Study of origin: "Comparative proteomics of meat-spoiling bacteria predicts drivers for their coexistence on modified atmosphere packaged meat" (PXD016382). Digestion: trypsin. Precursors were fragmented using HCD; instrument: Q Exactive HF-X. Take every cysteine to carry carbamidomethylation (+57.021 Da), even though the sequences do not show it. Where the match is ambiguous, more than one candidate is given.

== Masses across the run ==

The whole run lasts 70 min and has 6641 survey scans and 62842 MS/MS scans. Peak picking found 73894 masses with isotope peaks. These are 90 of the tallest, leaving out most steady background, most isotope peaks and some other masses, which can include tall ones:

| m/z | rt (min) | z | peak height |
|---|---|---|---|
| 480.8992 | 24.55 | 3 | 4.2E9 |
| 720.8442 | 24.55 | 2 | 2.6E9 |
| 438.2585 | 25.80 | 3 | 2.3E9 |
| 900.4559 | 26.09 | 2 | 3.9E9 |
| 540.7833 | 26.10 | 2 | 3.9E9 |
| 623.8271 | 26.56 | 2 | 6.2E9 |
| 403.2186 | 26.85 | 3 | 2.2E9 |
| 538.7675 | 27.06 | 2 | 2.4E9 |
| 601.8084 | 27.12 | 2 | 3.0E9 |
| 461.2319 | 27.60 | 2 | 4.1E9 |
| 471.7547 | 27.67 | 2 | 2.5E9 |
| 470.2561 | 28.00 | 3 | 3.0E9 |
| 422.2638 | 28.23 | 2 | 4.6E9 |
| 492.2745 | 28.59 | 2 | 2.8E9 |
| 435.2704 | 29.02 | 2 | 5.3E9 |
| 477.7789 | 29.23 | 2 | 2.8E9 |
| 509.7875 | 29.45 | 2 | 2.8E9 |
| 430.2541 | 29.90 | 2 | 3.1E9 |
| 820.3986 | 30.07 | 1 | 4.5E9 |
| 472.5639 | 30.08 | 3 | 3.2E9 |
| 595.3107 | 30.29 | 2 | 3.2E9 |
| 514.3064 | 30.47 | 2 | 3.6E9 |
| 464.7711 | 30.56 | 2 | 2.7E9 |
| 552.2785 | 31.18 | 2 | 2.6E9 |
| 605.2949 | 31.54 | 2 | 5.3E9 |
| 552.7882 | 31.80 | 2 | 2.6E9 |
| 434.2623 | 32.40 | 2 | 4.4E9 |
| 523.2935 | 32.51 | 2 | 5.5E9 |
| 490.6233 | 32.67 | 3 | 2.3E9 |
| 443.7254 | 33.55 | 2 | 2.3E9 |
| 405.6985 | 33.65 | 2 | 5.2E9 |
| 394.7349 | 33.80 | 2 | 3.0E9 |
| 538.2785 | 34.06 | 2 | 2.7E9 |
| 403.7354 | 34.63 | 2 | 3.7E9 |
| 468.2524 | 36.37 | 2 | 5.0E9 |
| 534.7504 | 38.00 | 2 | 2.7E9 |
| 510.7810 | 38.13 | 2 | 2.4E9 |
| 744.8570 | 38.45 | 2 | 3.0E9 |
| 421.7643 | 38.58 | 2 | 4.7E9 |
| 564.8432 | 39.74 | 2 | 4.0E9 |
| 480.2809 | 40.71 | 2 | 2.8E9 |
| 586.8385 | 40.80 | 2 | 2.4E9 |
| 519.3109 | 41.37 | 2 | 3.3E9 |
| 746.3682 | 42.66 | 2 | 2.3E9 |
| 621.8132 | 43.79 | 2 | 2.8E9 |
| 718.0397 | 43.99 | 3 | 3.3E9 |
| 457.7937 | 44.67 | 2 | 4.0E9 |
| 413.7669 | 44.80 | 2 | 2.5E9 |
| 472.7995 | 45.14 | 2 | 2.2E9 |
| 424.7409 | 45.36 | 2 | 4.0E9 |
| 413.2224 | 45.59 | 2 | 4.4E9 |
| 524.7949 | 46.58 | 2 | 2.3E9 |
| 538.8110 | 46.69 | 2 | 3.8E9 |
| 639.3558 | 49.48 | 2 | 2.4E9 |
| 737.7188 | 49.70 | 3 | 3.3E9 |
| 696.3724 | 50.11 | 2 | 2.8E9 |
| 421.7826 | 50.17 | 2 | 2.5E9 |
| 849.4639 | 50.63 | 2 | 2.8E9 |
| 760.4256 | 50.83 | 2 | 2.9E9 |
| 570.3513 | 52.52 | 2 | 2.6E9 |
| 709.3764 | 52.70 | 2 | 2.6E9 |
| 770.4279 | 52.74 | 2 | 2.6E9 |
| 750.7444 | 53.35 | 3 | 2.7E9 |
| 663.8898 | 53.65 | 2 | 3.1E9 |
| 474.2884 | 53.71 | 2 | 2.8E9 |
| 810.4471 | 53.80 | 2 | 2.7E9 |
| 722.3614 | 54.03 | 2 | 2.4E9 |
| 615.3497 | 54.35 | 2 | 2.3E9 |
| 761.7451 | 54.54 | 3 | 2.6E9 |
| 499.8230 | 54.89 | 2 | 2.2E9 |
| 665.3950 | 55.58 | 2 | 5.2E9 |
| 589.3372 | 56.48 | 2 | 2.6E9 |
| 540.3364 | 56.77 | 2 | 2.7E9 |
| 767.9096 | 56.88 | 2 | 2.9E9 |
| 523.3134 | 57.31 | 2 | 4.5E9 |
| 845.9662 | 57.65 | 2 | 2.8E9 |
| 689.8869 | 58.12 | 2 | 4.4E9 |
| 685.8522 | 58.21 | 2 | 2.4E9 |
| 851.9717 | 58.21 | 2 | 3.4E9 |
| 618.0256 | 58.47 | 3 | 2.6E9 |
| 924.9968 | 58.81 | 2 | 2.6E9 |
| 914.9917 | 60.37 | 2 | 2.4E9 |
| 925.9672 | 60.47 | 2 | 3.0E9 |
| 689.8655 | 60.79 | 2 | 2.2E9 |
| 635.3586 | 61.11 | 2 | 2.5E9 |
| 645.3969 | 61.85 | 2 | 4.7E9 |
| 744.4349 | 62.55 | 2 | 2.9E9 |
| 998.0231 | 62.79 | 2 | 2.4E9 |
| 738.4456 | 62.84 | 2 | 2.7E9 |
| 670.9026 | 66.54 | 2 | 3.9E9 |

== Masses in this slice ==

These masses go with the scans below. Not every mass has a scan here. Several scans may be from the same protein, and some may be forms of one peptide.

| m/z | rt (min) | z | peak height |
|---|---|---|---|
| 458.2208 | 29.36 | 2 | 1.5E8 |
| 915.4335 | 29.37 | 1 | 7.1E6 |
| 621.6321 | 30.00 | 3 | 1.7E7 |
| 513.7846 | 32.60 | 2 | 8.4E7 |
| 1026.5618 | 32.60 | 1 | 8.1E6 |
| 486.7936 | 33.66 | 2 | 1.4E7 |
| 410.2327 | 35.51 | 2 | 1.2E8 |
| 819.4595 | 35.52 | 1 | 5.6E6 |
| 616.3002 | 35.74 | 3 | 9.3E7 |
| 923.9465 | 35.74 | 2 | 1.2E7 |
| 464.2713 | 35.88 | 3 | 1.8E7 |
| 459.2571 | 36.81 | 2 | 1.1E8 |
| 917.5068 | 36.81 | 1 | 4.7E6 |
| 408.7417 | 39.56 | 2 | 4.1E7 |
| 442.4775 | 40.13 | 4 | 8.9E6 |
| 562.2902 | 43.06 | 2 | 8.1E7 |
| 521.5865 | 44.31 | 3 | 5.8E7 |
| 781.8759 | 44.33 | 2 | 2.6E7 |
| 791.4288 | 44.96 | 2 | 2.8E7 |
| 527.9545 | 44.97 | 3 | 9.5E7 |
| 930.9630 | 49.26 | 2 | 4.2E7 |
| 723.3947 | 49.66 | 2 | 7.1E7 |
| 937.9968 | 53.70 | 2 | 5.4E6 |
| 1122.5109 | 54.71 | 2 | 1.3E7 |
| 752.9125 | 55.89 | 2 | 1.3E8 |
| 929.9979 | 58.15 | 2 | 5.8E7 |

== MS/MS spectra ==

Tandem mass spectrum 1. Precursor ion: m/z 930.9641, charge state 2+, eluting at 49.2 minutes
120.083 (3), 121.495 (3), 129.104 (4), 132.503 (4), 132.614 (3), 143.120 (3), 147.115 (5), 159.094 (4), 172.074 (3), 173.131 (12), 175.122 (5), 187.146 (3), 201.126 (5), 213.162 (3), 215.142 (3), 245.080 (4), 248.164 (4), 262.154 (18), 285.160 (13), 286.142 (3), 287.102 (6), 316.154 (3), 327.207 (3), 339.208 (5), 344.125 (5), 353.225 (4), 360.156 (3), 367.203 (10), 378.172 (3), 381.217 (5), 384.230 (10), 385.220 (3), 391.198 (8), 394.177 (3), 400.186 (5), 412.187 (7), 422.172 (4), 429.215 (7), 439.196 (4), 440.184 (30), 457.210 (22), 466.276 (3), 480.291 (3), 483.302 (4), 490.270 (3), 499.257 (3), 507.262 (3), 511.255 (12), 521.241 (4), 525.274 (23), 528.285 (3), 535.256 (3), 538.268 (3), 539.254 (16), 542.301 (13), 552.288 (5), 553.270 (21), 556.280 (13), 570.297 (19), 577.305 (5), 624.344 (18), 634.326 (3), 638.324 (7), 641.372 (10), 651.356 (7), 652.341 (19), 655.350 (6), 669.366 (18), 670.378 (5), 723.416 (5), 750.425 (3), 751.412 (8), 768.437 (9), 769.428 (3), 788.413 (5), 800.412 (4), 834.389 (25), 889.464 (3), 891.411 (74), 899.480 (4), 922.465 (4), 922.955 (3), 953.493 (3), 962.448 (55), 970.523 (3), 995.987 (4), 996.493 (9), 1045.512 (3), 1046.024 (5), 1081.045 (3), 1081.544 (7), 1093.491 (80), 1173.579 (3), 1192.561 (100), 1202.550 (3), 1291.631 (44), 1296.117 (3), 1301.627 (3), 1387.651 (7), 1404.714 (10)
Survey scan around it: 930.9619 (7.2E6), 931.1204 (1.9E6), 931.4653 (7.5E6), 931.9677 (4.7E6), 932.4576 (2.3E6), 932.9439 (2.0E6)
First choice: IGDGNLVVMAGPCSVESR
Confidence: 0.99
Interpreted peaks: 175.122 = y1 +R, 262.154 = y2 +S, 391.198 = y3 +E, 490.270 = y4 +V, 577.305 = y5 +S, 834.389 = y7 +PC, 891.411 = y8 +G, 962.448 = y9 +A, 1093.491 = y10 +M, 1192.561 = y11 +V, 1291.631 = y12 +V, 1404.714 = y13 +L, 286.142 = b3 +IGD, 457.210 = b5 +GN, 570.297 = b6 +L, 669.366 = b7 +V, 768.437 = b8 +V, 899.480 = b9 +M, 970.523 = b10 +A, 439.196 = b5-H2O, 440.184 = b5-NH3, 552.288 = b6-H2O, 553.270 = b6-NH3, 651.356 = b7-H2O, 652.341 = b7-NH3, 750.425 = b8-H2O, 751.412 = b8-NH3, 953.493 = b10-NH3, 143.120 = a2, 429.215 = a5, 542.301 = a6, 641.372 = a7, 172.074 = internal GN, 213.162 = internal LV, 285.160 = internal GNL, 287.102 = internal DGN, 316.154 = internal SVE, 327.207 = internal NLV, 344.125 = internal GDGN, 384.230 = internal GNLV, 400.186 = internal DGNL

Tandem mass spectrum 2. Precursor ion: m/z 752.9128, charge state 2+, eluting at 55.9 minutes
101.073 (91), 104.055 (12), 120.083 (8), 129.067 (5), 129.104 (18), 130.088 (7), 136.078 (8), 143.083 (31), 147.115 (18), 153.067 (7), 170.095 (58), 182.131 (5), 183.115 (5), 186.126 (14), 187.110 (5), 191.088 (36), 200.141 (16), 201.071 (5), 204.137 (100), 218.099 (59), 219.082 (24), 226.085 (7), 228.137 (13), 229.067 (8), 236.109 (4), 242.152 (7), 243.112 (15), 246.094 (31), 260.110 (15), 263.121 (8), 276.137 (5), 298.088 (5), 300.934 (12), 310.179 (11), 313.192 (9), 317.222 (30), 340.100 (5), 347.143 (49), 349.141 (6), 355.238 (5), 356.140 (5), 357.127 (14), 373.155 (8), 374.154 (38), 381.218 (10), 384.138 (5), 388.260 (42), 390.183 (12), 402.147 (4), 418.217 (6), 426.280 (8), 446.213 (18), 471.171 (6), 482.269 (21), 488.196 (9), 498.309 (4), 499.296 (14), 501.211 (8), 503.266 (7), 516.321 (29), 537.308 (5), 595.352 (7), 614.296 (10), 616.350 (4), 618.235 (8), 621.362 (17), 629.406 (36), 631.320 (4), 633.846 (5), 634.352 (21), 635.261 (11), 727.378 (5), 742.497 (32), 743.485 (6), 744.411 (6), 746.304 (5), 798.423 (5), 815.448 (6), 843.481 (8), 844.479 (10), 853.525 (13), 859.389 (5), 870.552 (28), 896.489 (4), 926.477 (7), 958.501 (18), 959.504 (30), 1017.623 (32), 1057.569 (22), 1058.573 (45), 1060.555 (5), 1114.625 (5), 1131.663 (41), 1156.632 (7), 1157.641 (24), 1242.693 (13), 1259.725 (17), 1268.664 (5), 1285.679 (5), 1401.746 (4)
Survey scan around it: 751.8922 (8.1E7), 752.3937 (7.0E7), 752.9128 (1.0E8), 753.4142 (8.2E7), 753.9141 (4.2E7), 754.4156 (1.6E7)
First choice: NMQNFQLLQAIGK
Confidence: 0.99
Interpreted peaks: 147.115 = y1 +K, 204.137 = y2 +G, 317.222 = y3 +I, 388.260 = y4 +A, 516.321 = y5 +Q, 629.406 = y6 +L, 742.497 = y7 +L, 870.552 = y8 +Q, 1017.623 = y9 +F, 1131.663 = y10 +N, 1259.725 = y11 +Q, 246.094 = b2 +NM, 374.154 = b3 +Q, 488.196 = b4 +N, 129.104 = y1-H2O, 130.088 = y1-NH3, 186.126 = y2-H2O, 187.110 = y2-NH3, 499.296 = y5-NH3, 853.525 = y8-NH3, 1242.693 = y11-NH3, 229.067 = b2-NH3, 356.140 = b3-H2O, 357.127 = b3-NH3, 471.171 = b4-NH3, 746.304 = b6-NH3, 859.389 = b7-NH3, 218.099 = a2, 242.152 = internal QL, 243.112 = internal QN, 260.110 = internal MQ, 276.137 = internal FQ, 313.192 = internal LQA, 355.238 = internal QLL, 390.183 = internal QNF, 426.280 = internal LLQA, 503.266 = internal NFQL, 101.073 = immonium Q, 104.055 = immonium M, 120.083 = immonium F

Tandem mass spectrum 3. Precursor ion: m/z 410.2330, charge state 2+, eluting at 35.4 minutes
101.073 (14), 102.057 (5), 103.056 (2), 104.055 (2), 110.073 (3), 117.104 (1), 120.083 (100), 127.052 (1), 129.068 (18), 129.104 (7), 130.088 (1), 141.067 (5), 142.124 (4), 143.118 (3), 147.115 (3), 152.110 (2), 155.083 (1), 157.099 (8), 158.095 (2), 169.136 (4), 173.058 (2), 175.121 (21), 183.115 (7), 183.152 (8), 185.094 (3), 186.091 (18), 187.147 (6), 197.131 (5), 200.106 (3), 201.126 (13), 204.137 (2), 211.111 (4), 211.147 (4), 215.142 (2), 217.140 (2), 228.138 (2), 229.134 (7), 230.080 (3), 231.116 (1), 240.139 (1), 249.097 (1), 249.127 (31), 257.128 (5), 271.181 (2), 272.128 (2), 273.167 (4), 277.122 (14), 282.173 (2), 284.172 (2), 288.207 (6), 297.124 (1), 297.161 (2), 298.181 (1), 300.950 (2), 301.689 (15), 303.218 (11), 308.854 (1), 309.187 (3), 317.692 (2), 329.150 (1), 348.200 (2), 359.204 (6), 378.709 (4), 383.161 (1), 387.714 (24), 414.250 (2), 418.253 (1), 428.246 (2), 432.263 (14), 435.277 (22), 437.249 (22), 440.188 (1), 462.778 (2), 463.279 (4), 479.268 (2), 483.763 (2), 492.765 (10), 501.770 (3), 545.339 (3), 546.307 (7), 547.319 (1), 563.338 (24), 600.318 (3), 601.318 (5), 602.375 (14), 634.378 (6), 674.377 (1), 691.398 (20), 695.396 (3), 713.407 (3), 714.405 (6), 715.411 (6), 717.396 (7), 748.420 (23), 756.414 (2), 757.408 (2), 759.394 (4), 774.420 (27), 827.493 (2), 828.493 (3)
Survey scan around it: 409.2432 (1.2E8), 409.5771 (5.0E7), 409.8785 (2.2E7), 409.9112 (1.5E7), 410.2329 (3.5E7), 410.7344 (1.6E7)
First choice: AGGAQFLR
Confidence: 0.99
Interpreted peaks: 175.121 = y1 +R, 288.207 = y2 +L, 435.277 = y3 +F, 563.338 = y4 +Q, 282.173 = y4^2, 634.378 = y5 +A, 317.692 = y5^2, 691.398 = y6 +G, 748.420 = y7 +G, 129.068 = b2 +AG, 186.091 = b3 +G, 257.128 = b4 +A, 271.181 = y2-NH3, 418.253 = y3-NH3, 546.307 = y4-NH3, 674.377 = y6-NH3, 101.073 = a2, 158.095 = a3, 229.134 = a4, 200.106 = internal AQ, 120.083 = immonium F

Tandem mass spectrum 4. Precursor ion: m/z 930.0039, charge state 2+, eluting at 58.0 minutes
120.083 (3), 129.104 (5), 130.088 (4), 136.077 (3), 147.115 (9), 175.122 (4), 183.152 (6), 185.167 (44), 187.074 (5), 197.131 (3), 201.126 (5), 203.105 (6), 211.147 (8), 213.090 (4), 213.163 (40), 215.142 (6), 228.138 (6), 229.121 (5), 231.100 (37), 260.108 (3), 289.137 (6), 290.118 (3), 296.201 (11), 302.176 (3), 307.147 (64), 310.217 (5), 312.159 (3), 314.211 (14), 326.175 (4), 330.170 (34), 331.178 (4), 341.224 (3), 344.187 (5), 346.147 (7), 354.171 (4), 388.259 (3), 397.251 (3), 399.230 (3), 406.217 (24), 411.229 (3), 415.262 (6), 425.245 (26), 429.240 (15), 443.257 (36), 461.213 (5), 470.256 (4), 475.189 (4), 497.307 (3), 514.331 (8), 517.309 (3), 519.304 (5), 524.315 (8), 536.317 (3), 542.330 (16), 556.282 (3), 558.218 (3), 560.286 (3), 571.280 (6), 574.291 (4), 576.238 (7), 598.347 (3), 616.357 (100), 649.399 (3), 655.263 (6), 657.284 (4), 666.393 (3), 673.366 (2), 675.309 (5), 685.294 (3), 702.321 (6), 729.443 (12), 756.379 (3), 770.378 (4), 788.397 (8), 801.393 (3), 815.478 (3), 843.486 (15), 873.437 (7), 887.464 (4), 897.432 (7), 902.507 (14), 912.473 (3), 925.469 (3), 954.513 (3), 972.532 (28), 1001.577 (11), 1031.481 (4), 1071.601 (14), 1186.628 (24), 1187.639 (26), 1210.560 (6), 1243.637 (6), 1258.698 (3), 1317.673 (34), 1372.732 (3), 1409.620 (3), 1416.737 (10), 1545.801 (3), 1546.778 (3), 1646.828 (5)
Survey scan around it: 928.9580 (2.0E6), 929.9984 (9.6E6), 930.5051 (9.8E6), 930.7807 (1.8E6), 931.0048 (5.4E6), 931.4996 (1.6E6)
First choice: VITEVMDVENLPLVCK
Confidence: 0.99
Interpreted peaks: 147.115 = y1 +K, 307.147 = y2 +C, 406.217 = y3 +V, 519.304 = y4 +L, 616.357 = y5 +P, 729.443 = y6 +L, 843.486 = y7 +N, 972.532 = y8 +E, 1071.601 = y9 +V, 1186.628 = y10 +D, 1317.673 = y11 +M, 1416.737 = y12 +V, 1646.828 = y14 +TE, 213.163 = b2 +VI, 314.211 = b3 +T, 443.257 = b4 +E, 542.330 = b5 +V, 673.366 = b6 +M, 788.397 = b7 +D, 887.464 = b8 +V, 1243.637 = b11 +ENL, 129.104 = y1-H2O, 130.088 = y1-NH3, 289.137 = y2-H2O, 290.118 = y2-NH3, 954.513 = y8-H2O, 296.201 = b3-H2O, 425.245 = b4-H2O, 524.315 = b5-H2O, 770.378 = b7-H2O, 185.167 = a2, 415.262 = a4, 514.331 = a5, 183.152 = internal LP-CO, 197.131 = internal IT-H2O, 201.126 = internal EV-CO, 203.105 = internal TE-CO, 211.147 = internal LP, 213.090 = internal TE-H2O, 215.142 = internal IT, 228.138 = internal NL, 229.121 = internal EV, 231.100 = internal TE, 260.108 = internal VC, 310.217 = internal PLV, 312.159 = internal TEV-H2O, 326.175 = internal ITE-H2O, 330.170 = internal TEV, 344.187 = internal ITE, 346.147 = internal VMD, 461.213 = internal TEVM, 475.189 = internal EVMD, 1187.639 = y10 M+1

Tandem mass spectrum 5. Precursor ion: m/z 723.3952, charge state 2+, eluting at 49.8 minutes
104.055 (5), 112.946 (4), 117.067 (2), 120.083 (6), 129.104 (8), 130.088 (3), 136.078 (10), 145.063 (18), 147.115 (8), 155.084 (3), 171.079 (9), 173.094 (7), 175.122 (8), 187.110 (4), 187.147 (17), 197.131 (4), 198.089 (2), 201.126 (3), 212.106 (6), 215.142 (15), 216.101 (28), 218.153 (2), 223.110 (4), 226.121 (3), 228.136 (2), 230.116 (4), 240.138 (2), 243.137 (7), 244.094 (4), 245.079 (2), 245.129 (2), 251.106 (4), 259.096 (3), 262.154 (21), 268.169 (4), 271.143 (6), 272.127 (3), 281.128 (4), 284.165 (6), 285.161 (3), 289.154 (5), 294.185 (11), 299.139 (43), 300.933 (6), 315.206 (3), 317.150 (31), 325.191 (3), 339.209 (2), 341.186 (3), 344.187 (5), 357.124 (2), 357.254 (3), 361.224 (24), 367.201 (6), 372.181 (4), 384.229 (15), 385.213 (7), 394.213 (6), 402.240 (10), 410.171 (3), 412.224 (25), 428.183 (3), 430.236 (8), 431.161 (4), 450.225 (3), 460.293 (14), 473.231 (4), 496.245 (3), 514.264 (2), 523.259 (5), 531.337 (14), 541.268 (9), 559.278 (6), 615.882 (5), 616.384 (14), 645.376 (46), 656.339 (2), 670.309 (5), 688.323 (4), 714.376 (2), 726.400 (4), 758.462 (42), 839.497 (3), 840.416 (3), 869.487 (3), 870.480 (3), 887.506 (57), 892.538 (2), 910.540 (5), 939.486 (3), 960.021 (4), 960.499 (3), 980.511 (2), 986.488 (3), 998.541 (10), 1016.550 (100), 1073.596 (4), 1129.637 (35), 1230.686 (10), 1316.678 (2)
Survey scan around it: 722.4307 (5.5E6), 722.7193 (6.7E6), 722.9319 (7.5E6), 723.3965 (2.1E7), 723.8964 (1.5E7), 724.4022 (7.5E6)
First choice: SGATLEEINAVVSR
Confidence: 0.99
Interpreted peaks: 175.122 = y1 +R, 262.154 = y2 +S, 361.224 = y3 +V, 460.293 = y4 +V, 531.337 = y5 +A, 645.376 = y6 +N, 758.462 = y7 +I, 887.506 = y8 +E, 1016.550 = y9 +E, 1129.637 = y10 +L, 1230.686 = y11 +T, 145.063 = b2 +SG, 216.101 = b3 +A, 317.150 = b4 +T, 430.236 = b5 +L, 559.278 = b6 +E, 688.323 = b7 +E, 986.488 = b10 +INA, 245.129 = y2-NH3, 869.487 = y8-H2O, 870.480 = y8-NH3, 998.541 = y9-H2O, 198.089 = b3-H2O, 299.139 = b4-H2O, 412.224 = b5-H2O, 541.268 = b6-H2O, 670.309 = b7-H2O, 117.067 = a2, 289.154 = a4, 402.240 = a5, 155.084 = internal AT-H2O, 173.094 = internal AT, 187.110 = internal VS, 187.147 = internal TL-CO, 197.131 = internal TL-H2O, 212.106 = internal GAT-H2O, 215.142 = internal TL, 228.136 = internal IN, 230.116 = internal GAT, 243.137 = internal LE, 259.096 = internal EE, 285.161 = internal NAV, 344.187 = internal TLE, 372.181 = internal LEE, 384.229 = internal NAVV, 473.231 = internal TLEE

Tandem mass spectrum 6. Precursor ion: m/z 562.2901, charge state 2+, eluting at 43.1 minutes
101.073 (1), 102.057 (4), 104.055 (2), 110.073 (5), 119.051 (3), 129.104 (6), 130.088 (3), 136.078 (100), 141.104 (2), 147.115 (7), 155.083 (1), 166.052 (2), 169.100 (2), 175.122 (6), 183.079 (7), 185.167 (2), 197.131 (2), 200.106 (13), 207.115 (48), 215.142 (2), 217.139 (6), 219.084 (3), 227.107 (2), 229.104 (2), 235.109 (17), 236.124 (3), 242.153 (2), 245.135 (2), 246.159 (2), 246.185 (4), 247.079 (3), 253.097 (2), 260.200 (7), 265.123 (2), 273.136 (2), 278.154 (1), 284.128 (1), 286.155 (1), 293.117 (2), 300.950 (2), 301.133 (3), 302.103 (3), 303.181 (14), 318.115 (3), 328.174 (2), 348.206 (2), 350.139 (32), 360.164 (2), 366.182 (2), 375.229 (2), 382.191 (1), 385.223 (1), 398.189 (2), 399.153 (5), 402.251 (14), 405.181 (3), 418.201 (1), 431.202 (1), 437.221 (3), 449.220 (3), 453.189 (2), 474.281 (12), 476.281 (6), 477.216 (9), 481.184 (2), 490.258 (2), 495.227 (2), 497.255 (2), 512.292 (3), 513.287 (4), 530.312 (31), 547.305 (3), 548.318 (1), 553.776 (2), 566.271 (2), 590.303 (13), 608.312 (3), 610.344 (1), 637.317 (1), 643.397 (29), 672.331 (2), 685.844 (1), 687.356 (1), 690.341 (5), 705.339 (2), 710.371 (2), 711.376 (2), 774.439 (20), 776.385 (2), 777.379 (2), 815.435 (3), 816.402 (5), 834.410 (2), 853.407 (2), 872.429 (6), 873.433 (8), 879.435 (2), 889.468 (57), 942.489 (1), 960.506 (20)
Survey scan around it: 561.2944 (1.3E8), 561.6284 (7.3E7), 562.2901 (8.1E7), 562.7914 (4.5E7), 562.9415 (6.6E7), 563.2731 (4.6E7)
First choice: YADMLQVGAR
Confidence: 0.99
Interpreted peaks: 175.122 = y1 +R, 246.159 = y2 +A, 303.181 = y3 +G, 402.251 = y4 +V, 530.312 = y5 +Q, 643.397 = y6 +L, 774.439 = y7 +M, 889.468 = y8 +D, 960.506 = y9 +A, 235.109 = b2 +YA, 350.139 = b3 +D, 481.184 = b4 +M, 286.155 = y3-NH3, 385.223 = y4-NH3, 513.287 = y5-NH3, 942.489 = y9-H2O, 207.115 = a2, 453.189 = a4, 553.776 = p-NH3^2, 217.139 = internal ML-CO, 219.084 = internal DM-CO, 242.153 = internal LQ, 245.135 = internal ML, 247.079 = internal DM, 318.115 = internal ADM, 360.164 = internal DML, 431.202 = internal ADML, 101.073 = immonium Q, 104.055 = immonium M, 136.078 = immonium Y
Likely also present: EIDHLPEYEADDLK, charge 3, m/z 562.94; its peaks: 147.115 = y1, 260.200 = y2, 375.229 = y3, 490.258 = y4, 495.227 = b4, 608.312 = b5, 690.341 = y6, 834.410 = b7, 853.407 = y7

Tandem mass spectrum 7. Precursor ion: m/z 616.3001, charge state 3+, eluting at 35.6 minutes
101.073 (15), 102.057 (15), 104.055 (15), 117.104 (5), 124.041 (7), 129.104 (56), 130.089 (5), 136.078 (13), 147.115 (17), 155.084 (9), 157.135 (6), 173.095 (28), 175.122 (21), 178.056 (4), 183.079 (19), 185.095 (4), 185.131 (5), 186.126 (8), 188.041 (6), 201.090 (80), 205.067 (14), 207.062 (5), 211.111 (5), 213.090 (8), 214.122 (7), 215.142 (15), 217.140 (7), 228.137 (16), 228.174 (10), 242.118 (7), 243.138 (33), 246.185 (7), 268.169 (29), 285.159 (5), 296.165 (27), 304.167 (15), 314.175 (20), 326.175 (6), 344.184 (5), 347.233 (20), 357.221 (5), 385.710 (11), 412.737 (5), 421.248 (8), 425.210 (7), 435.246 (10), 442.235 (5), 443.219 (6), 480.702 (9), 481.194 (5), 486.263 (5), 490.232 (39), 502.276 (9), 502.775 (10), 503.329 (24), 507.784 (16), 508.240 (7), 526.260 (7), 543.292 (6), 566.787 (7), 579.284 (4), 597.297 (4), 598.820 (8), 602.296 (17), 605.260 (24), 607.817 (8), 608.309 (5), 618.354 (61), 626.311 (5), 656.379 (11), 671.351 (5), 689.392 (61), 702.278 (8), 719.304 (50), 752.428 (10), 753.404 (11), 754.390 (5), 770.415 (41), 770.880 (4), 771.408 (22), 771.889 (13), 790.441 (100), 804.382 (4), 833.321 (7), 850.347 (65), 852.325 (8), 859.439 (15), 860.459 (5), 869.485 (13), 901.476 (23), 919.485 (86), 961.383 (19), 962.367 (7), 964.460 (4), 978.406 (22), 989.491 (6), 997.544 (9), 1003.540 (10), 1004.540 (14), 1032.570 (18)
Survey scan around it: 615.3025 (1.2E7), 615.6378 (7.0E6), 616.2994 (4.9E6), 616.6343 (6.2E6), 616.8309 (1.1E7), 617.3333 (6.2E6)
First choice: VKEEGLNVQMNDGEER
Confidence: 0.99
Interpreted peaks: 175.122 = y1 +R, 304.167 = y2 +E, 490.232 = y4 +GE, 605.260 = y5 +D, 719.304 = y6 +N, 850.347 = y7 +M, 978.406 = y8 +Q, 228.174 = b2 +VK, 357.221 = b3 +E, 486.263 = b4 +E, 770.415 = b7 +GLN, 385.710 = b7^2, 869.485 = b8 +V, 435.246 = b8^2, 997.544 = b9 +Q, 702.278 = y6-NH3, 833.321 = y7-NH3, 961.383 = y8-NH3, 480.702 = y8-H2O^2, 481.194 = y8-NH3^2, 526.260 = b5-NH3, 285.159 = internal GLN, 101.073 = immonium Q, 102.057 = immonium E, 104.055 = immonium M
Likely also present: EAIETADGVTVK, charge 2, m/z 616.83; its peaks: 147.115 = y1, 201.090 = b2, 246.185 = y2, 314.175 = b3, 347.233 = y3, 443.219 = b4, 503.329 = y5, 618.354 = y6, 689.392 = y7, 790.441 = y8, 919.485 = y9, 1032.570 = y10

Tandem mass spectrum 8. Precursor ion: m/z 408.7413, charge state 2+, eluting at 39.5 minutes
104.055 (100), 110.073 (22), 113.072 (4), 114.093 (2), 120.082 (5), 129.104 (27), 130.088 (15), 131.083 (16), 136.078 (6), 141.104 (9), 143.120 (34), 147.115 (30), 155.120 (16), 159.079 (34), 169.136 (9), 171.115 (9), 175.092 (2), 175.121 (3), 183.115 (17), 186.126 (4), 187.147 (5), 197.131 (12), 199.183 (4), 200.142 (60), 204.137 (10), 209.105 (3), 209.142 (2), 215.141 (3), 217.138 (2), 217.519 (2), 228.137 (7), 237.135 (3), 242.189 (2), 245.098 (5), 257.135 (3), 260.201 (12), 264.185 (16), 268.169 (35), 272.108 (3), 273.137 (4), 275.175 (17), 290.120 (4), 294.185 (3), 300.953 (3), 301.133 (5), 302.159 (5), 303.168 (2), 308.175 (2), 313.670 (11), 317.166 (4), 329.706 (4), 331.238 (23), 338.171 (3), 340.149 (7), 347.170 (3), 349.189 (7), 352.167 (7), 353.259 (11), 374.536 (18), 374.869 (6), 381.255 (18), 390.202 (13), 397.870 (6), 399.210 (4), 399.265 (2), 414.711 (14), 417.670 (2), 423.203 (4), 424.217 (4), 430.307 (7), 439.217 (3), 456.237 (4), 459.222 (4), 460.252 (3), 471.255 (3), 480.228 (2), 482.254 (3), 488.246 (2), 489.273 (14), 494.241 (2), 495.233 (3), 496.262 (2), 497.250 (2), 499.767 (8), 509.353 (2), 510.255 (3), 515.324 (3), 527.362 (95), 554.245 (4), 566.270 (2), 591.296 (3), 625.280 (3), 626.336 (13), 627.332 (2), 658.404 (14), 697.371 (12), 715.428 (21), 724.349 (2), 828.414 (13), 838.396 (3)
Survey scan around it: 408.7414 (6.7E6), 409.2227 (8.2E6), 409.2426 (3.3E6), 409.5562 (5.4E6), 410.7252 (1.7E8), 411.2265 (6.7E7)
First choice: TGMPVALK
Confidence: 0.99
Interpreted peaks: 147.115 = y1 +K, 260.201 = y2 +L, 331.238 = y3 +A, 430.307 = y4 +V, 527.362 = y5 +P, 264.185 = y5^2, 658.404 = y6 +M, 329.706 = y6^2, 715.428 = y7 +G, 159.079 = b2 +TG, 290.120 = b3 +M, 129.104 = y1-H2O, 130.088 = y1-NH3, 242.189 = y2-H2O, 272.108 = b3-H2O, 131.083 = a2, 268.169 = internal PVA, 381.255 = internal PVAL, 399.210 = internal MPVA, 104.055 = immonium M
Likely also present: NIGIMAHVDAGK, charge 3, m/z 409.22; its peaks: 204.137 = y2, 228.137 = b2, 275.175 = y3, 390.202 = y4, 489.273 = y5, 626.336 = y6, 697.371 = y7, 828.414 = y8

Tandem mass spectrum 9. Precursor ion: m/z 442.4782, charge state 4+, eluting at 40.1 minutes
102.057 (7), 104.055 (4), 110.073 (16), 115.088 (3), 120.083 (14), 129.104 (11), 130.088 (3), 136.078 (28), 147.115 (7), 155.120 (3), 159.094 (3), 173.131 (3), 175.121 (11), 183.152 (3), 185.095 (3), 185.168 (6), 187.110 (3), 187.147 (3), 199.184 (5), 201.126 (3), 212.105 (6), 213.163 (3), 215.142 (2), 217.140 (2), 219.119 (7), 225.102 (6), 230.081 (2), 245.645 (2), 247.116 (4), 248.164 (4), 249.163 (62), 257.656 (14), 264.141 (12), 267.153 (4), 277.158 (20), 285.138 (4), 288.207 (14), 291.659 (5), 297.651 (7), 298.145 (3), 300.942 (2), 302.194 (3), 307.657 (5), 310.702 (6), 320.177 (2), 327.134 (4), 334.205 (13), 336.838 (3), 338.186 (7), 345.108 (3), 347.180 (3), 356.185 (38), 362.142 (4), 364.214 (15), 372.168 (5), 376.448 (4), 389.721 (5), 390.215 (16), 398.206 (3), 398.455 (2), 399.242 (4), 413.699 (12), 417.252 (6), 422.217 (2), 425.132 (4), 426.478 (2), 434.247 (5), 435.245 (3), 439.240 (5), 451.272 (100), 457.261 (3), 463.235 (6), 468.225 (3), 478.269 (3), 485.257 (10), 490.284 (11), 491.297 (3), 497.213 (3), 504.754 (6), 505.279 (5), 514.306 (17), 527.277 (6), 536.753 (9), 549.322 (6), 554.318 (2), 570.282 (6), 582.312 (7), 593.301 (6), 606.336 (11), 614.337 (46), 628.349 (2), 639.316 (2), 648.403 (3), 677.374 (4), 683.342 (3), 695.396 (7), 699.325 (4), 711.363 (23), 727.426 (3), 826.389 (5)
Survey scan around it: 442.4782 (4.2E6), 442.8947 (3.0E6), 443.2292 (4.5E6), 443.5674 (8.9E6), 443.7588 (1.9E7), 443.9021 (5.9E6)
First choice: LSHFPIM[+15.9949]VDPSHGTGR
Confidence: 0.99
Interpreted peaks: 175.121 = y1 +R, 390.215 = y4 +GTG, 527.277 = y5 +H, 264.141 = y5^2, 307.657 = y6^2 +S, 711.363 = y7 +P, 356.185 = y7^2, 826.389 = y8 +D, 413.699 = y8^2, 463.235 = y9^2 +V, 536.753 = y10^2 +M[+15.9949], 593.301 = y11^2 +I, 201.126 = b2 +LS, 338.186 = b3 +H, 485.257 = b4 +F, 582.312 = b5 +P, 291.659 = b5^2, 695.396 = b6 +I, 347.180 = y7-H2O^2, 504.754 = y10-CH4SO^2, 320.177 = b3-H2O, 173.131 = a2, 457.261 = a4, 554.318 = a5, 426.478 = p-CH4SO^4, 362.142 = internal M[+15.9949]VD, 372.168 = internal SHF, 104.055 = immonium M, 110.073 = immonium H, 120.083 = immonium F
Likely also present: KYFMENPELR, charge 3, m/z 442.89; its peaks: 288.207 = y2, 417.252 = y3, 439.240 = b3, 514.306 = y4, 570.282 = b4, 628.349 = y5, 699.325 = b5

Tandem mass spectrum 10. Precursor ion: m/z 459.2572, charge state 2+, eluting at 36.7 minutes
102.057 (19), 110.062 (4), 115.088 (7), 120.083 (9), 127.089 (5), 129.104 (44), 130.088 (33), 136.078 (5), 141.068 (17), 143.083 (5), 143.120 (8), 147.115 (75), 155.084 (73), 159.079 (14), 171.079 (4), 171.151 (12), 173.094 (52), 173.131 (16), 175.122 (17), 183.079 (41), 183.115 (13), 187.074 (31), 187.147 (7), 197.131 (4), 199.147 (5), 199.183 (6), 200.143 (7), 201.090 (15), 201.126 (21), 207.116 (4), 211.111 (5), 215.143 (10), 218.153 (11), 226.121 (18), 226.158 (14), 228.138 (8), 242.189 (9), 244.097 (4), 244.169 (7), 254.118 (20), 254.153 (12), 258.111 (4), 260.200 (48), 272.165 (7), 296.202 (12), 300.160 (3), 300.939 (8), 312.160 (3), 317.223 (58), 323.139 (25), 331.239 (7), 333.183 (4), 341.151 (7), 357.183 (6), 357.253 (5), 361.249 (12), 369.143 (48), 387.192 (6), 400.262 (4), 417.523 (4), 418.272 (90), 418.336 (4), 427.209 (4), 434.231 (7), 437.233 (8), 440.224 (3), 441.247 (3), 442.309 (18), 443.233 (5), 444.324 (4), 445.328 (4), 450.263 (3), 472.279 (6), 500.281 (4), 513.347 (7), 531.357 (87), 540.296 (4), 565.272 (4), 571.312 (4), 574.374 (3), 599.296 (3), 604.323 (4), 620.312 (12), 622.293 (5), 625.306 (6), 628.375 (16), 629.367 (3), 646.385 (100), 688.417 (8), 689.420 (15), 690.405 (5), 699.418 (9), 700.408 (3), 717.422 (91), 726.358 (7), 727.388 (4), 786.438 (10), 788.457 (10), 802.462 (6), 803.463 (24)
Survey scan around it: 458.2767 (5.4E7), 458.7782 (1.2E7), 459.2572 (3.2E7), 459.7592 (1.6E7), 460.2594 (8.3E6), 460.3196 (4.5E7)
First choice: EAADLTGLK
Confidence: 0.99
Interpreted peaks: 147.115 = y1 +K, 260.200 = y2 +L, 317.223 = y3 +G, 418.272 = y4 +T, 531.357 = y5 +L, 646.385 = y6 +D, 717.422 = y7 +A, 788.457 = y8 +A, 201.090 = b2 +EA, 129.104 = y1-H2O, 130.088 = y1-NH3, 242.189 = y2-H2O, 400.262 = y4-H2O, 201.126 = y4-NH3^2, 513.347 = y5-H2O, 628.375 = y6-H2O, 699.418 = y7-H2O, 183.079 = b2-H2O, 254.118 = b3-H2O, 369.143 = b4-H2O, 102.057 = a1, 173.094 = a2, 115.088 = internal AA-CO, 141.068 = internal TG-H2O, 143.083 = internal AA, 159.079 = internal TG, 187.074 = internal AD, 187.147 = internal LT-CO, 197.131 = internal LT-H2O, 215.143 = internal LT, 254.153 = internal LTG-H2O, 258.111 = internal AAD, 272.165 = internal LTG, 300.160 = internal ADL, 387.192 = internal DLTG

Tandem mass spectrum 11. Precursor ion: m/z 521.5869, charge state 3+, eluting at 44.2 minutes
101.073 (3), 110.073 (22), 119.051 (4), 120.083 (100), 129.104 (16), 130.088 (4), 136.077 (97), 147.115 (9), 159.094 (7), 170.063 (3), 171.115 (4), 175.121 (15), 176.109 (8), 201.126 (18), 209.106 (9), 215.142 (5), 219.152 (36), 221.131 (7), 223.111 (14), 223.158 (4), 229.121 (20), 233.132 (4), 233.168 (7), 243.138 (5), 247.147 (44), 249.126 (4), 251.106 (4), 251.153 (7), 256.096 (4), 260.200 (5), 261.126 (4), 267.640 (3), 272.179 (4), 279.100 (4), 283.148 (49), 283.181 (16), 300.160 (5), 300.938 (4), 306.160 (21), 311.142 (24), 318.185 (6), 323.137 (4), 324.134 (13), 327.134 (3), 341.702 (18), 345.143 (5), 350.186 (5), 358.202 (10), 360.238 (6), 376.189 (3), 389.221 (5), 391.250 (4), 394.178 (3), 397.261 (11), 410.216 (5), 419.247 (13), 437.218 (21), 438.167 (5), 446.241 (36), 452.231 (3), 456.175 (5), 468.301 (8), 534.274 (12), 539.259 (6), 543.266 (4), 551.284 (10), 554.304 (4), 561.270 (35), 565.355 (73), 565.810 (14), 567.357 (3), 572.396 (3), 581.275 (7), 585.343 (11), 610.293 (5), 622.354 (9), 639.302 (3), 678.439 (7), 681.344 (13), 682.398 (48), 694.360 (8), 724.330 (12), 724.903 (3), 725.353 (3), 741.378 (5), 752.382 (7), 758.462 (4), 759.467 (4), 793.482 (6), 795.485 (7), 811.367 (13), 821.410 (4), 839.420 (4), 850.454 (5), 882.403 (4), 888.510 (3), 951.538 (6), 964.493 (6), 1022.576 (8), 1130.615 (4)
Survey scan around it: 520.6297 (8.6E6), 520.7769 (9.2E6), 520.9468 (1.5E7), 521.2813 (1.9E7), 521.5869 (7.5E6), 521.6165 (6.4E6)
First choice: AHDLPFASYDGVDR
Confidence: 0.99
Interpreted peaks: 175.121 = y1 +R, 389.221 = y3 +VD, 446.241 = y4 +G, 561.270 = y5 +D, 724.330 = y6 +Y, 811.367 = y7 +S, 882.403 = y8 +A, 209.106 = b2 +AH, 324.134 = b3 +D, 437.218 = b4 +L, 534.274 = b5 +P, 267.640 = b5^2, 681.344 = b6 +F, 752.382 = b7 +A, 839.420 = b8 +S, 821.410 = b8-H2O, 110.073 = immonium H, 120.083 = immonium F, 136.077 = immonium Y
Likely also present: YFVEAGTDIPAHIK, charge 3, m/z 520.95; its peaks: 147.115 = y1, 260.200 = y2, 311.142 = b2, 397.261 = y3, 468.301 = y4, 539.259 = b4, 565.355 = y5, 610.293 = b5, 678.439 = y6, 951.538 = y9, 1022.576 = y10

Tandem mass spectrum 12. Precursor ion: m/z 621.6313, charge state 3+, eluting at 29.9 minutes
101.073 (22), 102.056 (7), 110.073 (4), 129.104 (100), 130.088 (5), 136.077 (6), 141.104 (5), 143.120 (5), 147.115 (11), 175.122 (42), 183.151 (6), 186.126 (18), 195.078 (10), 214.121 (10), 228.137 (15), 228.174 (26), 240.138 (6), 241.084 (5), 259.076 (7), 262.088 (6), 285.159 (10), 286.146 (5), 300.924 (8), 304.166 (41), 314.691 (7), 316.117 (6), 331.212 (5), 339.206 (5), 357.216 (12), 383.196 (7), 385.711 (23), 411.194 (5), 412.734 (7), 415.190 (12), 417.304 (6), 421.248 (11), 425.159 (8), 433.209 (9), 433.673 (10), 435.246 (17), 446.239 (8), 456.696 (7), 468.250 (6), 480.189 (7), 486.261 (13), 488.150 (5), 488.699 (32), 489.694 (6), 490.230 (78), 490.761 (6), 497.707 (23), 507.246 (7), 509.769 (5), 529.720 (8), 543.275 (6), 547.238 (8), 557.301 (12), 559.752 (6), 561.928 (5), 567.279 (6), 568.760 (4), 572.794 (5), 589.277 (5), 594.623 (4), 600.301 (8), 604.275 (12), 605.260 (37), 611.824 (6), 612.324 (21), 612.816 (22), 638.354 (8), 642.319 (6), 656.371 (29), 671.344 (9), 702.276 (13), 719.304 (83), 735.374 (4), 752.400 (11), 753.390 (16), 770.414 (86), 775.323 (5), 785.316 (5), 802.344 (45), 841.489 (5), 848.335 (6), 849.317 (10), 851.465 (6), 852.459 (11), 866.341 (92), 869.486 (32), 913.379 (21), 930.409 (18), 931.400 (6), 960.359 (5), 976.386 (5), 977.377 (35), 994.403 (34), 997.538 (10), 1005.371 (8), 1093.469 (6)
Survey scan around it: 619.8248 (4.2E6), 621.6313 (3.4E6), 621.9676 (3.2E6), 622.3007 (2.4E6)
Relative to scan 7, the neutral mass is about 15.99 Da heavier. Recurring here: that scan's b8, b8^2, b9, y1, y2, y4, y5 and y6. Moved by the same mass: scan 7's y7 to 866.341, y8 to 994.403.
First choice: VKEEGLNVQM[+15.9949]NDGEER
Confidence: 0.98
Interpreted peaks: 175.122 = y1 +R, 304.166 = y2 +E, 433.209 = y3 +E, 490.230 = y4 +G, 605.260 = y5 +D, 719.304 = y6 +N, 866.341 = y7 +M[+15.9949], 433.673 = y7^2, 994.403 = y8 +Q, 497.707 = y8^2, 1093.469 = y9 +V, 547.238 = y9^2, 228.174 = b2 +VK, 357.216 = b3 +E, 486.261 = b4 +E, 543.275 = b5 +G, 656.371 = b6 +L, 770.414 = b7 +N, 385.711 = b7^2, 869.486 = b8 +V, 435.246 = b8^2, 997.538 = b9 +Q, 572.794 = b10^2 +M[+15.9949], 702.276 = y6-NH3, 802.344 = y7-CH4SO, 848.335 = y7-H2O, 849.317 = y7-NH3, 425.159 = y7-NH3^2, 930.409 = y8-CH4SO, 976.386 = y8-H2O, 977.377 = y8-NH3, 488.699 = y8-H2O^2, 339.206 = b3-H2O, 468.250 = b4-H2O, 638.354 = b6-H2O, 752.400 = b7-H2O, 753.390 = b7-NH3, 851.465 = b8-H2O, 852.459 = b8-NH3, 490.761 = b9-NH3^2, 841.489 = a8, 600.301 = p-CH4SO^3, 186.126 = internal NV-CO, 214.121 = internal NV, 228.137 = internal LN, 262.088 = internal M[+15.9949]N, 285.159 = internal GLN, 316.117 = internal EEG, 101.073 = immonium Q, 102.056 = immonium E

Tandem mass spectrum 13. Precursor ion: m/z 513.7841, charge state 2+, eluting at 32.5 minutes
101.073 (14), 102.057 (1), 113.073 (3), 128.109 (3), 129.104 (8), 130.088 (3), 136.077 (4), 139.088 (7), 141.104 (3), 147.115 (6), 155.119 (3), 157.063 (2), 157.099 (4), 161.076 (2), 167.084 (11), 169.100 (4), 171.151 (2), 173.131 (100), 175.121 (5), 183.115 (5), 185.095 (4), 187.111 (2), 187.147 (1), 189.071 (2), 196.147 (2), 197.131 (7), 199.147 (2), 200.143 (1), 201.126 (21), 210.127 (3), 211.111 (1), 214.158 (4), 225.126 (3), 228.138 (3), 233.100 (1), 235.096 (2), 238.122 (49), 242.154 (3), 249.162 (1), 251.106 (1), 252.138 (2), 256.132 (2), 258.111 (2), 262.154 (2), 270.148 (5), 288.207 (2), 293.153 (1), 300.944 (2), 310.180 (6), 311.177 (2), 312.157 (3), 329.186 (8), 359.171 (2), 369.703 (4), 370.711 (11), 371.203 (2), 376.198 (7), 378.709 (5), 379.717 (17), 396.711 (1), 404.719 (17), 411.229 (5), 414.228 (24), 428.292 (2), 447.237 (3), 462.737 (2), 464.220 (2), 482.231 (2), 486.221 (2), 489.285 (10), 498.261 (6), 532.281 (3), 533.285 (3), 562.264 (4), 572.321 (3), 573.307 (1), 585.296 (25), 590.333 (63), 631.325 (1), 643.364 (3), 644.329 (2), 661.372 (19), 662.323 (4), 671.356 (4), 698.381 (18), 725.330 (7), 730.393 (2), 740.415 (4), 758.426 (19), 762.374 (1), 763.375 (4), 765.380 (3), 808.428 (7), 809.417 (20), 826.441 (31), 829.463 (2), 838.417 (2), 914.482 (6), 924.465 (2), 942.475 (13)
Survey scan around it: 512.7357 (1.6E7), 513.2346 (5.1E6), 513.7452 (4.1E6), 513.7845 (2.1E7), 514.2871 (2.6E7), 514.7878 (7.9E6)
First choice: TVQISSTYK
Confidence: 0.99
Interpreted peaks: 147.115 = y1 +K, 310.180 = y2 +Y, 411.229 = y3 +T, 498.261 = y4 +S, 585.296 = y5 +S, 293.153 = y5^2, 698.381 = y6 +I, 826.441 = y7 +Q, 201.126 = b2 +TV, 329.186 = b3 +Q, 129.104 = y1-H2O, 130.088 = y1-NH3, 808.428 = y7-H2O, 809.417 = y7-NH3, 404.719 = y7-H2O^2, 183.115 = b2-H2O, 311.177 = b3-H2O, 312.157 = b3-NH3, 173.131 = a2, 101.073 = immonium Q, 136.077 = immonium Y

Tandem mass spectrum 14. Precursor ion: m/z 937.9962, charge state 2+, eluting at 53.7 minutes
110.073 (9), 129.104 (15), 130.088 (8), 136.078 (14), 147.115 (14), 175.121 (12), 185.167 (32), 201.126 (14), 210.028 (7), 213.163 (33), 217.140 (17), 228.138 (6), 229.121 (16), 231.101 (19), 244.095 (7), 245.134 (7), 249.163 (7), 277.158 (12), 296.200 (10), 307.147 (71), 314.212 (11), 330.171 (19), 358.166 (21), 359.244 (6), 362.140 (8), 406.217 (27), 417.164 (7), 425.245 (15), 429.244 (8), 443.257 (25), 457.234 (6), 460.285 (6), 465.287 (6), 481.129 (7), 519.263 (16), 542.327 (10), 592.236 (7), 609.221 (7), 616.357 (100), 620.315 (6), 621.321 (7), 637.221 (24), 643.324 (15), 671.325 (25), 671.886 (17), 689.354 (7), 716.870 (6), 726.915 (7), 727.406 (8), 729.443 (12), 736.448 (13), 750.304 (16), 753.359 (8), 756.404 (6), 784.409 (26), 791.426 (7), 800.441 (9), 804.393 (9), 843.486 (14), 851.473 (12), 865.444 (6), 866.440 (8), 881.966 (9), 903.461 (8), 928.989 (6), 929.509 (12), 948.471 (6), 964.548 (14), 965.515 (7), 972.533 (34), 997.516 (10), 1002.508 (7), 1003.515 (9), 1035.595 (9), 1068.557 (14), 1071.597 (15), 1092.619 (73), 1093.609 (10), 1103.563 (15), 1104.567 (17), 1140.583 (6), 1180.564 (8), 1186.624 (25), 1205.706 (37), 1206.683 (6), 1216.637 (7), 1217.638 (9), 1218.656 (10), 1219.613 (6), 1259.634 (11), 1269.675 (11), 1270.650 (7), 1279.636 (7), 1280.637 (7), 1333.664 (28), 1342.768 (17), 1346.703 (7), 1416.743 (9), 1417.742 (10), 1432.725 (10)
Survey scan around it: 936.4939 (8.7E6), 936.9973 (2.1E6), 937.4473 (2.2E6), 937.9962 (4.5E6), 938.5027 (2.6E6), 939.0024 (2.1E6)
Relative to scan 4, the neutral mass is about 15.98 Da heavier. Recurring here: scan 4's y2, y3, y5, y6, y7, y8, y9 and y10. Moved by the same mass: scan 4's b6 to 689.354, b7 to 804.393, b8 to 903.461, b11 to 1259.634, y11 to 1333.664.
First choice: VITEVM[+15.9949]DVENLPLVCK
Confidence: 0.99
Interpreted peaks: 147.115 = y1 +K, 307.147 = y2 +C, 406.217 = y3 +V, 616.357 = y5 +PL, 729.443 = y6 +L, 843.486 = y7 +N, 972.533 = y8 +E, 1071.597 = y9 +V, 1186.624 = y10 +D, 1333.664 = y11 +M[+15.9949], 1432.725 = y12 +V, 716.870 = y12^2, 213.163 = b2 +VI, 314.212 = b3 +T, 443.257 = b4 +E, 542.327 = b5 +V, 689.354 = b6 +M[+15.9949], 804.393 = b7 +D, 903.461 = b8 +V, 1259.634 = b11 +ENL, 129.104 = y1-H2O, 130.088 = y1-NH3, 1269.675 = y11-CH4SO, 296.200 = b3-H2O, 425.245 = b4-H2O, 185.167 = a2, 928.989 = p-H2O^2, 330.171 = internal TEV, 362.140 = internal VM[+15.9949]D
Likely also present: IYEQHLGAIDLYLTAR, charge 2, m/z 938.52; its peaks: 175.121 = y1, 277.158 = b2, 671.325 = b5, 736.448 = y6, 784.409 = b6, 851.473 = y7, 1035.595 = y9, 1092.619 = y10, 1140.583 = b10, 1205.706 = y11, 1342.768 = y12, 1416.743 = b12

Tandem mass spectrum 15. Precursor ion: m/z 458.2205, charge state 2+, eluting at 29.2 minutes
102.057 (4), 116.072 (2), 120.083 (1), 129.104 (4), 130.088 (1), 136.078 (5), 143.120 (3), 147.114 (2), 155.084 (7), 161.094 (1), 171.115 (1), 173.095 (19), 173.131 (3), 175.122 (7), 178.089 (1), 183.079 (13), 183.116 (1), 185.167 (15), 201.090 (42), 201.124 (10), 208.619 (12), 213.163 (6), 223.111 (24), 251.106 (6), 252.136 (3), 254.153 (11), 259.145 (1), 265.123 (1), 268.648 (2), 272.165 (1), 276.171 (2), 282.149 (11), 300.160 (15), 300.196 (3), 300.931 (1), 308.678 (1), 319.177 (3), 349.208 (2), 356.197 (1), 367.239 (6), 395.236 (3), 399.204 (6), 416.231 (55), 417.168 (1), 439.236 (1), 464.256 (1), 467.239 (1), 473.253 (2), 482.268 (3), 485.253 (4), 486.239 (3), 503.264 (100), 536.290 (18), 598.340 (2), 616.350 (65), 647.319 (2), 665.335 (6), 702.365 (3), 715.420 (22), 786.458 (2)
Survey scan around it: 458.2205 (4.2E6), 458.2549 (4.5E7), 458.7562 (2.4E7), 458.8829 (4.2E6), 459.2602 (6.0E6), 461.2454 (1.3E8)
First choice: SYEPYTR
Confidence: 0.90
Interpreted peaks: 175.122 = y1 +R, 276.171 = y2 +T, 439.236 = y3 +Y, 536.290 = y4 +P, 268.648 = y4^2, 665.335 = y5 +E, 251.106 = b2 +SY, 259.145 = y2-NH3, 647.319 = y5-H2O, 223.111 = a2, 102.057 = immonium E, 136.078 = immonium Y

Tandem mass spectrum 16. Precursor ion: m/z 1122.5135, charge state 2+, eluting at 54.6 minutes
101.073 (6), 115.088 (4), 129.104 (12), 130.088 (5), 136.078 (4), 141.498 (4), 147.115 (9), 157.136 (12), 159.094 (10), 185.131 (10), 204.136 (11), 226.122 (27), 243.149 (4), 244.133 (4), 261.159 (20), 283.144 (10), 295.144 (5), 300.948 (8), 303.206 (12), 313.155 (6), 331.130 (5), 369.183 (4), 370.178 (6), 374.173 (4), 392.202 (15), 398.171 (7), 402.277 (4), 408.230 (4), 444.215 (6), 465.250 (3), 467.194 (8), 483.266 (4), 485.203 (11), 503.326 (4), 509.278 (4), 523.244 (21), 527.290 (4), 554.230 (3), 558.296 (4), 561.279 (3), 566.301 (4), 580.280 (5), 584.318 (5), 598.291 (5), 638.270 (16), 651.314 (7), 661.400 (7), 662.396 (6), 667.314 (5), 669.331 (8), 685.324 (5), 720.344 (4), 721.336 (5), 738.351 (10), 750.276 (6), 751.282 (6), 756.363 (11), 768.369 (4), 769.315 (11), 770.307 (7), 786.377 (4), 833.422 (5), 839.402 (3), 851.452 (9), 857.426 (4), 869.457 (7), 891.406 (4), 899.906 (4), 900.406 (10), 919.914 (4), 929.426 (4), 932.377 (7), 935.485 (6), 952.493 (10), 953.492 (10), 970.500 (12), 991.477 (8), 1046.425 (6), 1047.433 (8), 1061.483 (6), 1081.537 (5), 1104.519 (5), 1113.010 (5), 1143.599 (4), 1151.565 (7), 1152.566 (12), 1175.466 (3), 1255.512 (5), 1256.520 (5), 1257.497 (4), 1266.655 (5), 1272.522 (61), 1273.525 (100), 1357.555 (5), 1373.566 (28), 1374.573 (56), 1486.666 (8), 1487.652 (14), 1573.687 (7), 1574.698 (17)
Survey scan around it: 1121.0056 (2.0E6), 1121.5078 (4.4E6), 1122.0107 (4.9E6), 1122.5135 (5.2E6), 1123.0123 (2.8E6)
First choice: ALSDGPQSLTPENYMDMMNK picked at isotope +2
Confidence: 0.99
Interpreted peaks: 147.115 = y1 +K, 261.159 = y2 +N, 392.202 = y3 +M, 523.244 = y4 +M, 638.270 = y5 +D, 769.315 = y6 +M, 932.377 = y7 +Y, 1046.425 = y8 +N, 1175.466 = y9 +E, 1272.522 = y10 +P, 1373.566 = y11 +T, 1486.666 = y12 +L, 1573.687 = y13 +S, 899.906 = y15^2 +PQ, 185.131 = b2 +AL, 444.215 = b5 +SDG, 669.331 = b7 +PQ, 756.363 = b8 +S, 869.457 = b9 +L, 970.500 = b10 +T, 129.104 = y1-H2O, 130.088 = y1-NH3, 243.149 = y2-H2O, 244.133 = y2-NH3, 919.914 = y16-NH3^2, 369.183 = b4-H2O, 651.314 = b7-H2O, 738.351 = b8-H2O, 952.493 = b10-H2O, 157.136 = a2, 283.144 = internal GPQ, 295.144 = internal PQS-H2O, 313.155 = internal PQS, 370.178 = internal GPQS, 398.171 = internal DGPQ, 527.290 = internal PQSLT, 101.073 = immonium Q, 136.078 = immonium Y, 900.406 = y15^2 M+1, 953.492 = b10-H2O M+1, 1047.433 = y8 M+1, 1273.525 = y10 M+1, 1374.573 = y11 M+1, 1574.698 = y13 M+1

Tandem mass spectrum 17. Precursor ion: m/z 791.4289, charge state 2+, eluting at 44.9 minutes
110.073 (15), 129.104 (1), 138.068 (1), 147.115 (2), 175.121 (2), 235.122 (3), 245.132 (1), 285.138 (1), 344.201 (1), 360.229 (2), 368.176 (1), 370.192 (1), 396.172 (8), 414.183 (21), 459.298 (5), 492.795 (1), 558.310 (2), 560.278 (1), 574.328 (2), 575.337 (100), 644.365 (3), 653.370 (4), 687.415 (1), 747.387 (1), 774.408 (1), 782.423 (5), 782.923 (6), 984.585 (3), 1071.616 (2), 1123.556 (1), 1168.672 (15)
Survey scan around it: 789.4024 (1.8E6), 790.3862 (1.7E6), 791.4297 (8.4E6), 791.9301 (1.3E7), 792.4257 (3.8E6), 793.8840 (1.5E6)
First choice: EFHPSPTVIDVGGVK
Confidence: 0.99
Interpreted peaks: 147.115 = y1 +K, 360.229 = y4 +GGV, 459.298 = y5 +V, 574.328 = y6 +D, 687.415 = y7 +I, 984.585 = y10 +PTV, 492.795 = y10^2, 1071.616 = y11 +S, 1168.672 = y12 +P, 653.370 = y13^2 +H, 414.183 = b3 +EFH, 1123.556 = b10, 129.104 = y1-H2O, 644.365 = y13-H2O^2, 396.172 = b3-H2O, 782.423 = p-H2O^2, 235.122 = internal HP, 285.138 = internal FH, 110.073 = immonium H, 782.923 = p-H2O^2 M+1

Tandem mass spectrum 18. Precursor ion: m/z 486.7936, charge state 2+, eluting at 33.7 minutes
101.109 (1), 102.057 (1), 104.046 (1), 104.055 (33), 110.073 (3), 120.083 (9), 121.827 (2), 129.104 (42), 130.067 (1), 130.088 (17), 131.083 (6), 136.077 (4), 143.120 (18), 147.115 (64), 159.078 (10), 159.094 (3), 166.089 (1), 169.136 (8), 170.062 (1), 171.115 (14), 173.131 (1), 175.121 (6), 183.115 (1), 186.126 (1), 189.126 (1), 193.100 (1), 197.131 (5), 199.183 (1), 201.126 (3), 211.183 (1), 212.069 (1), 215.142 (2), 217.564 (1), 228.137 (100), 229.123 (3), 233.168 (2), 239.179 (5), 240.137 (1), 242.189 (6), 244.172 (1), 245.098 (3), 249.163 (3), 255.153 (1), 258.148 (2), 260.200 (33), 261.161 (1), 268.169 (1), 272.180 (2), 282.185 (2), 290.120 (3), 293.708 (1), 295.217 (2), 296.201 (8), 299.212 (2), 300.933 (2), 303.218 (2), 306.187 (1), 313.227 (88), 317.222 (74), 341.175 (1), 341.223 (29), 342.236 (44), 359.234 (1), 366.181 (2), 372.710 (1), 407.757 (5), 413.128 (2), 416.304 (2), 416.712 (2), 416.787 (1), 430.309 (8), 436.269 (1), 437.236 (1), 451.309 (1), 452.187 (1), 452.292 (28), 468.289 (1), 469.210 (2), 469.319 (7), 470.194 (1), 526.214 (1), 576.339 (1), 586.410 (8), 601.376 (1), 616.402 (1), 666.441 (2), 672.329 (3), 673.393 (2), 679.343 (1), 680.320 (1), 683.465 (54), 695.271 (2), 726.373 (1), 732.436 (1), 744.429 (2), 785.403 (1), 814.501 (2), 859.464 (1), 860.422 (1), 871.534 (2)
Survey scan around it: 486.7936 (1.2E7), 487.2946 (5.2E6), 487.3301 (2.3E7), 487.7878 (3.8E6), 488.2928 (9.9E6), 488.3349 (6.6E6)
Compared with scan 8, the neutral mass is about 156.10 Da heavier. Recurring here: scan 8's b2 and b3. Moved by the same mass, divided by the ion's charge: scan 8's y1 to 303.218 (y2 here), y2 to 416.304 (y3 here), y4 to 586.410 (y5 here), y5 to 683.465 (y6 here), y5^2 to 342.236 (y6^2 here).
First choice: TGMPVALKR
Confidence: 0.99
Interpreted peaks: 175.121 = y1 +R, 303.218 = y2 +K, 416.304 = y3 +L, 244.172 = y4^2 +A, 586.410 = y5 +V, 293.708 = y5^2, 683.465 = y6 +P, 342.236 = y6^2, 814.501 = y7 +M, 407.757 = y7^2, 871.534 = y8 +G, 436.269 = y8^2, 159.078 = b2 +TG, 290.120 = b3 +M, 666.441 = y6-NH3, 131.083 = a2, 268.169 = internal PVA, 313.227 = internal ALK, 101.109 = immonium K, 104.055 = immonium M

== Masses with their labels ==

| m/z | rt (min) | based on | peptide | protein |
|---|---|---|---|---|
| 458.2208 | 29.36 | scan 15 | SYEPYTR | aroF |
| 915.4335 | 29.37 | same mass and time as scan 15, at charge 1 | SYEPYTR | aroF |
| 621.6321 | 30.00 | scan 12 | VKEEGLNVQM[+15.9949]NDGEER | aroF |
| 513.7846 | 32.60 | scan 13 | TVQISSTYK | aroF |
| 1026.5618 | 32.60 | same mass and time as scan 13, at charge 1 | TVQISSTYK | aroF |
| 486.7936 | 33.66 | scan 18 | TGMPVALKR | aroF |
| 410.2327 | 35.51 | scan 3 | AGGAQFLR | aroF |
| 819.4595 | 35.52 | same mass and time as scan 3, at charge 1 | AGGAQFLR | aroF |
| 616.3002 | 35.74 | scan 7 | VKEEGLNVQMNDGEER | aroF |
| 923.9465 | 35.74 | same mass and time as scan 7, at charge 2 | VKEEGLNVQMNDGEER | aroF |
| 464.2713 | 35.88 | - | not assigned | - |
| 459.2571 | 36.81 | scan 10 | EAADLTGLK | aroF |
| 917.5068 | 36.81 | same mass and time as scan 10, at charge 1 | EAADLTGLK | aroF |
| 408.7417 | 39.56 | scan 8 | TGMPVALK | aroF |
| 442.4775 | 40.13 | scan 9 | LSHFPIM[+15.9949]VDPSHGTGR | aroF |
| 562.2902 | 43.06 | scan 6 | YADMLQVGAR | aroF |
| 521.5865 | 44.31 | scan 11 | AHDLPFASYDGVDR | aroF |
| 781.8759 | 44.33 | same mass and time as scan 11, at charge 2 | AHDLPFASYDGVDR | aroF |
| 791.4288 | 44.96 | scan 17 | EFHPSPTVIDVGGVK | aroF |
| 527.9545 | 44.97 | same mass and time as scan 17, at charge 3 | EFHPSPTVIDVGGVK | aroF |
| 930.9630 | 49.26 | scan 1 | IGDGNLVVMAGPCSVESR | aroF |
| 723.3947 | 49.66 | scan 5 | SGATLEEINAVVSR | aroF |
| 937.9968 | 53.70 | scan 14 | VITEVM[+15.9949]DVENLPLVCK | aroF |
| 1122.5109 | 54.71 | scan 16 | ALSDGPQSLTPENYMDMMNK picked at isotope +2 | aroF |
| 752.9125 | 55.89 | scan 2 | NMQNFQLLQAIGK | aroF |
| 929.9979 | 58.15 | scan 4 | VITEVMDVENLPLVCK | aroF |

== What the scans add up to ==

- Scans 1, 2, 3, 4, 5, 6, 7, 8, 9, 10, 11, 12, 13, 14, 15, 16, 17 and 18: 16 peptides of 3-deoxy-7-phosphoheptulonate synthase (aroF, A0AAW9JVY2). These scans cover residues 7-36, 48-70, 75-107, 119-126, 152-208, 241-247, 261-276 and 306-325 of its 336 residues.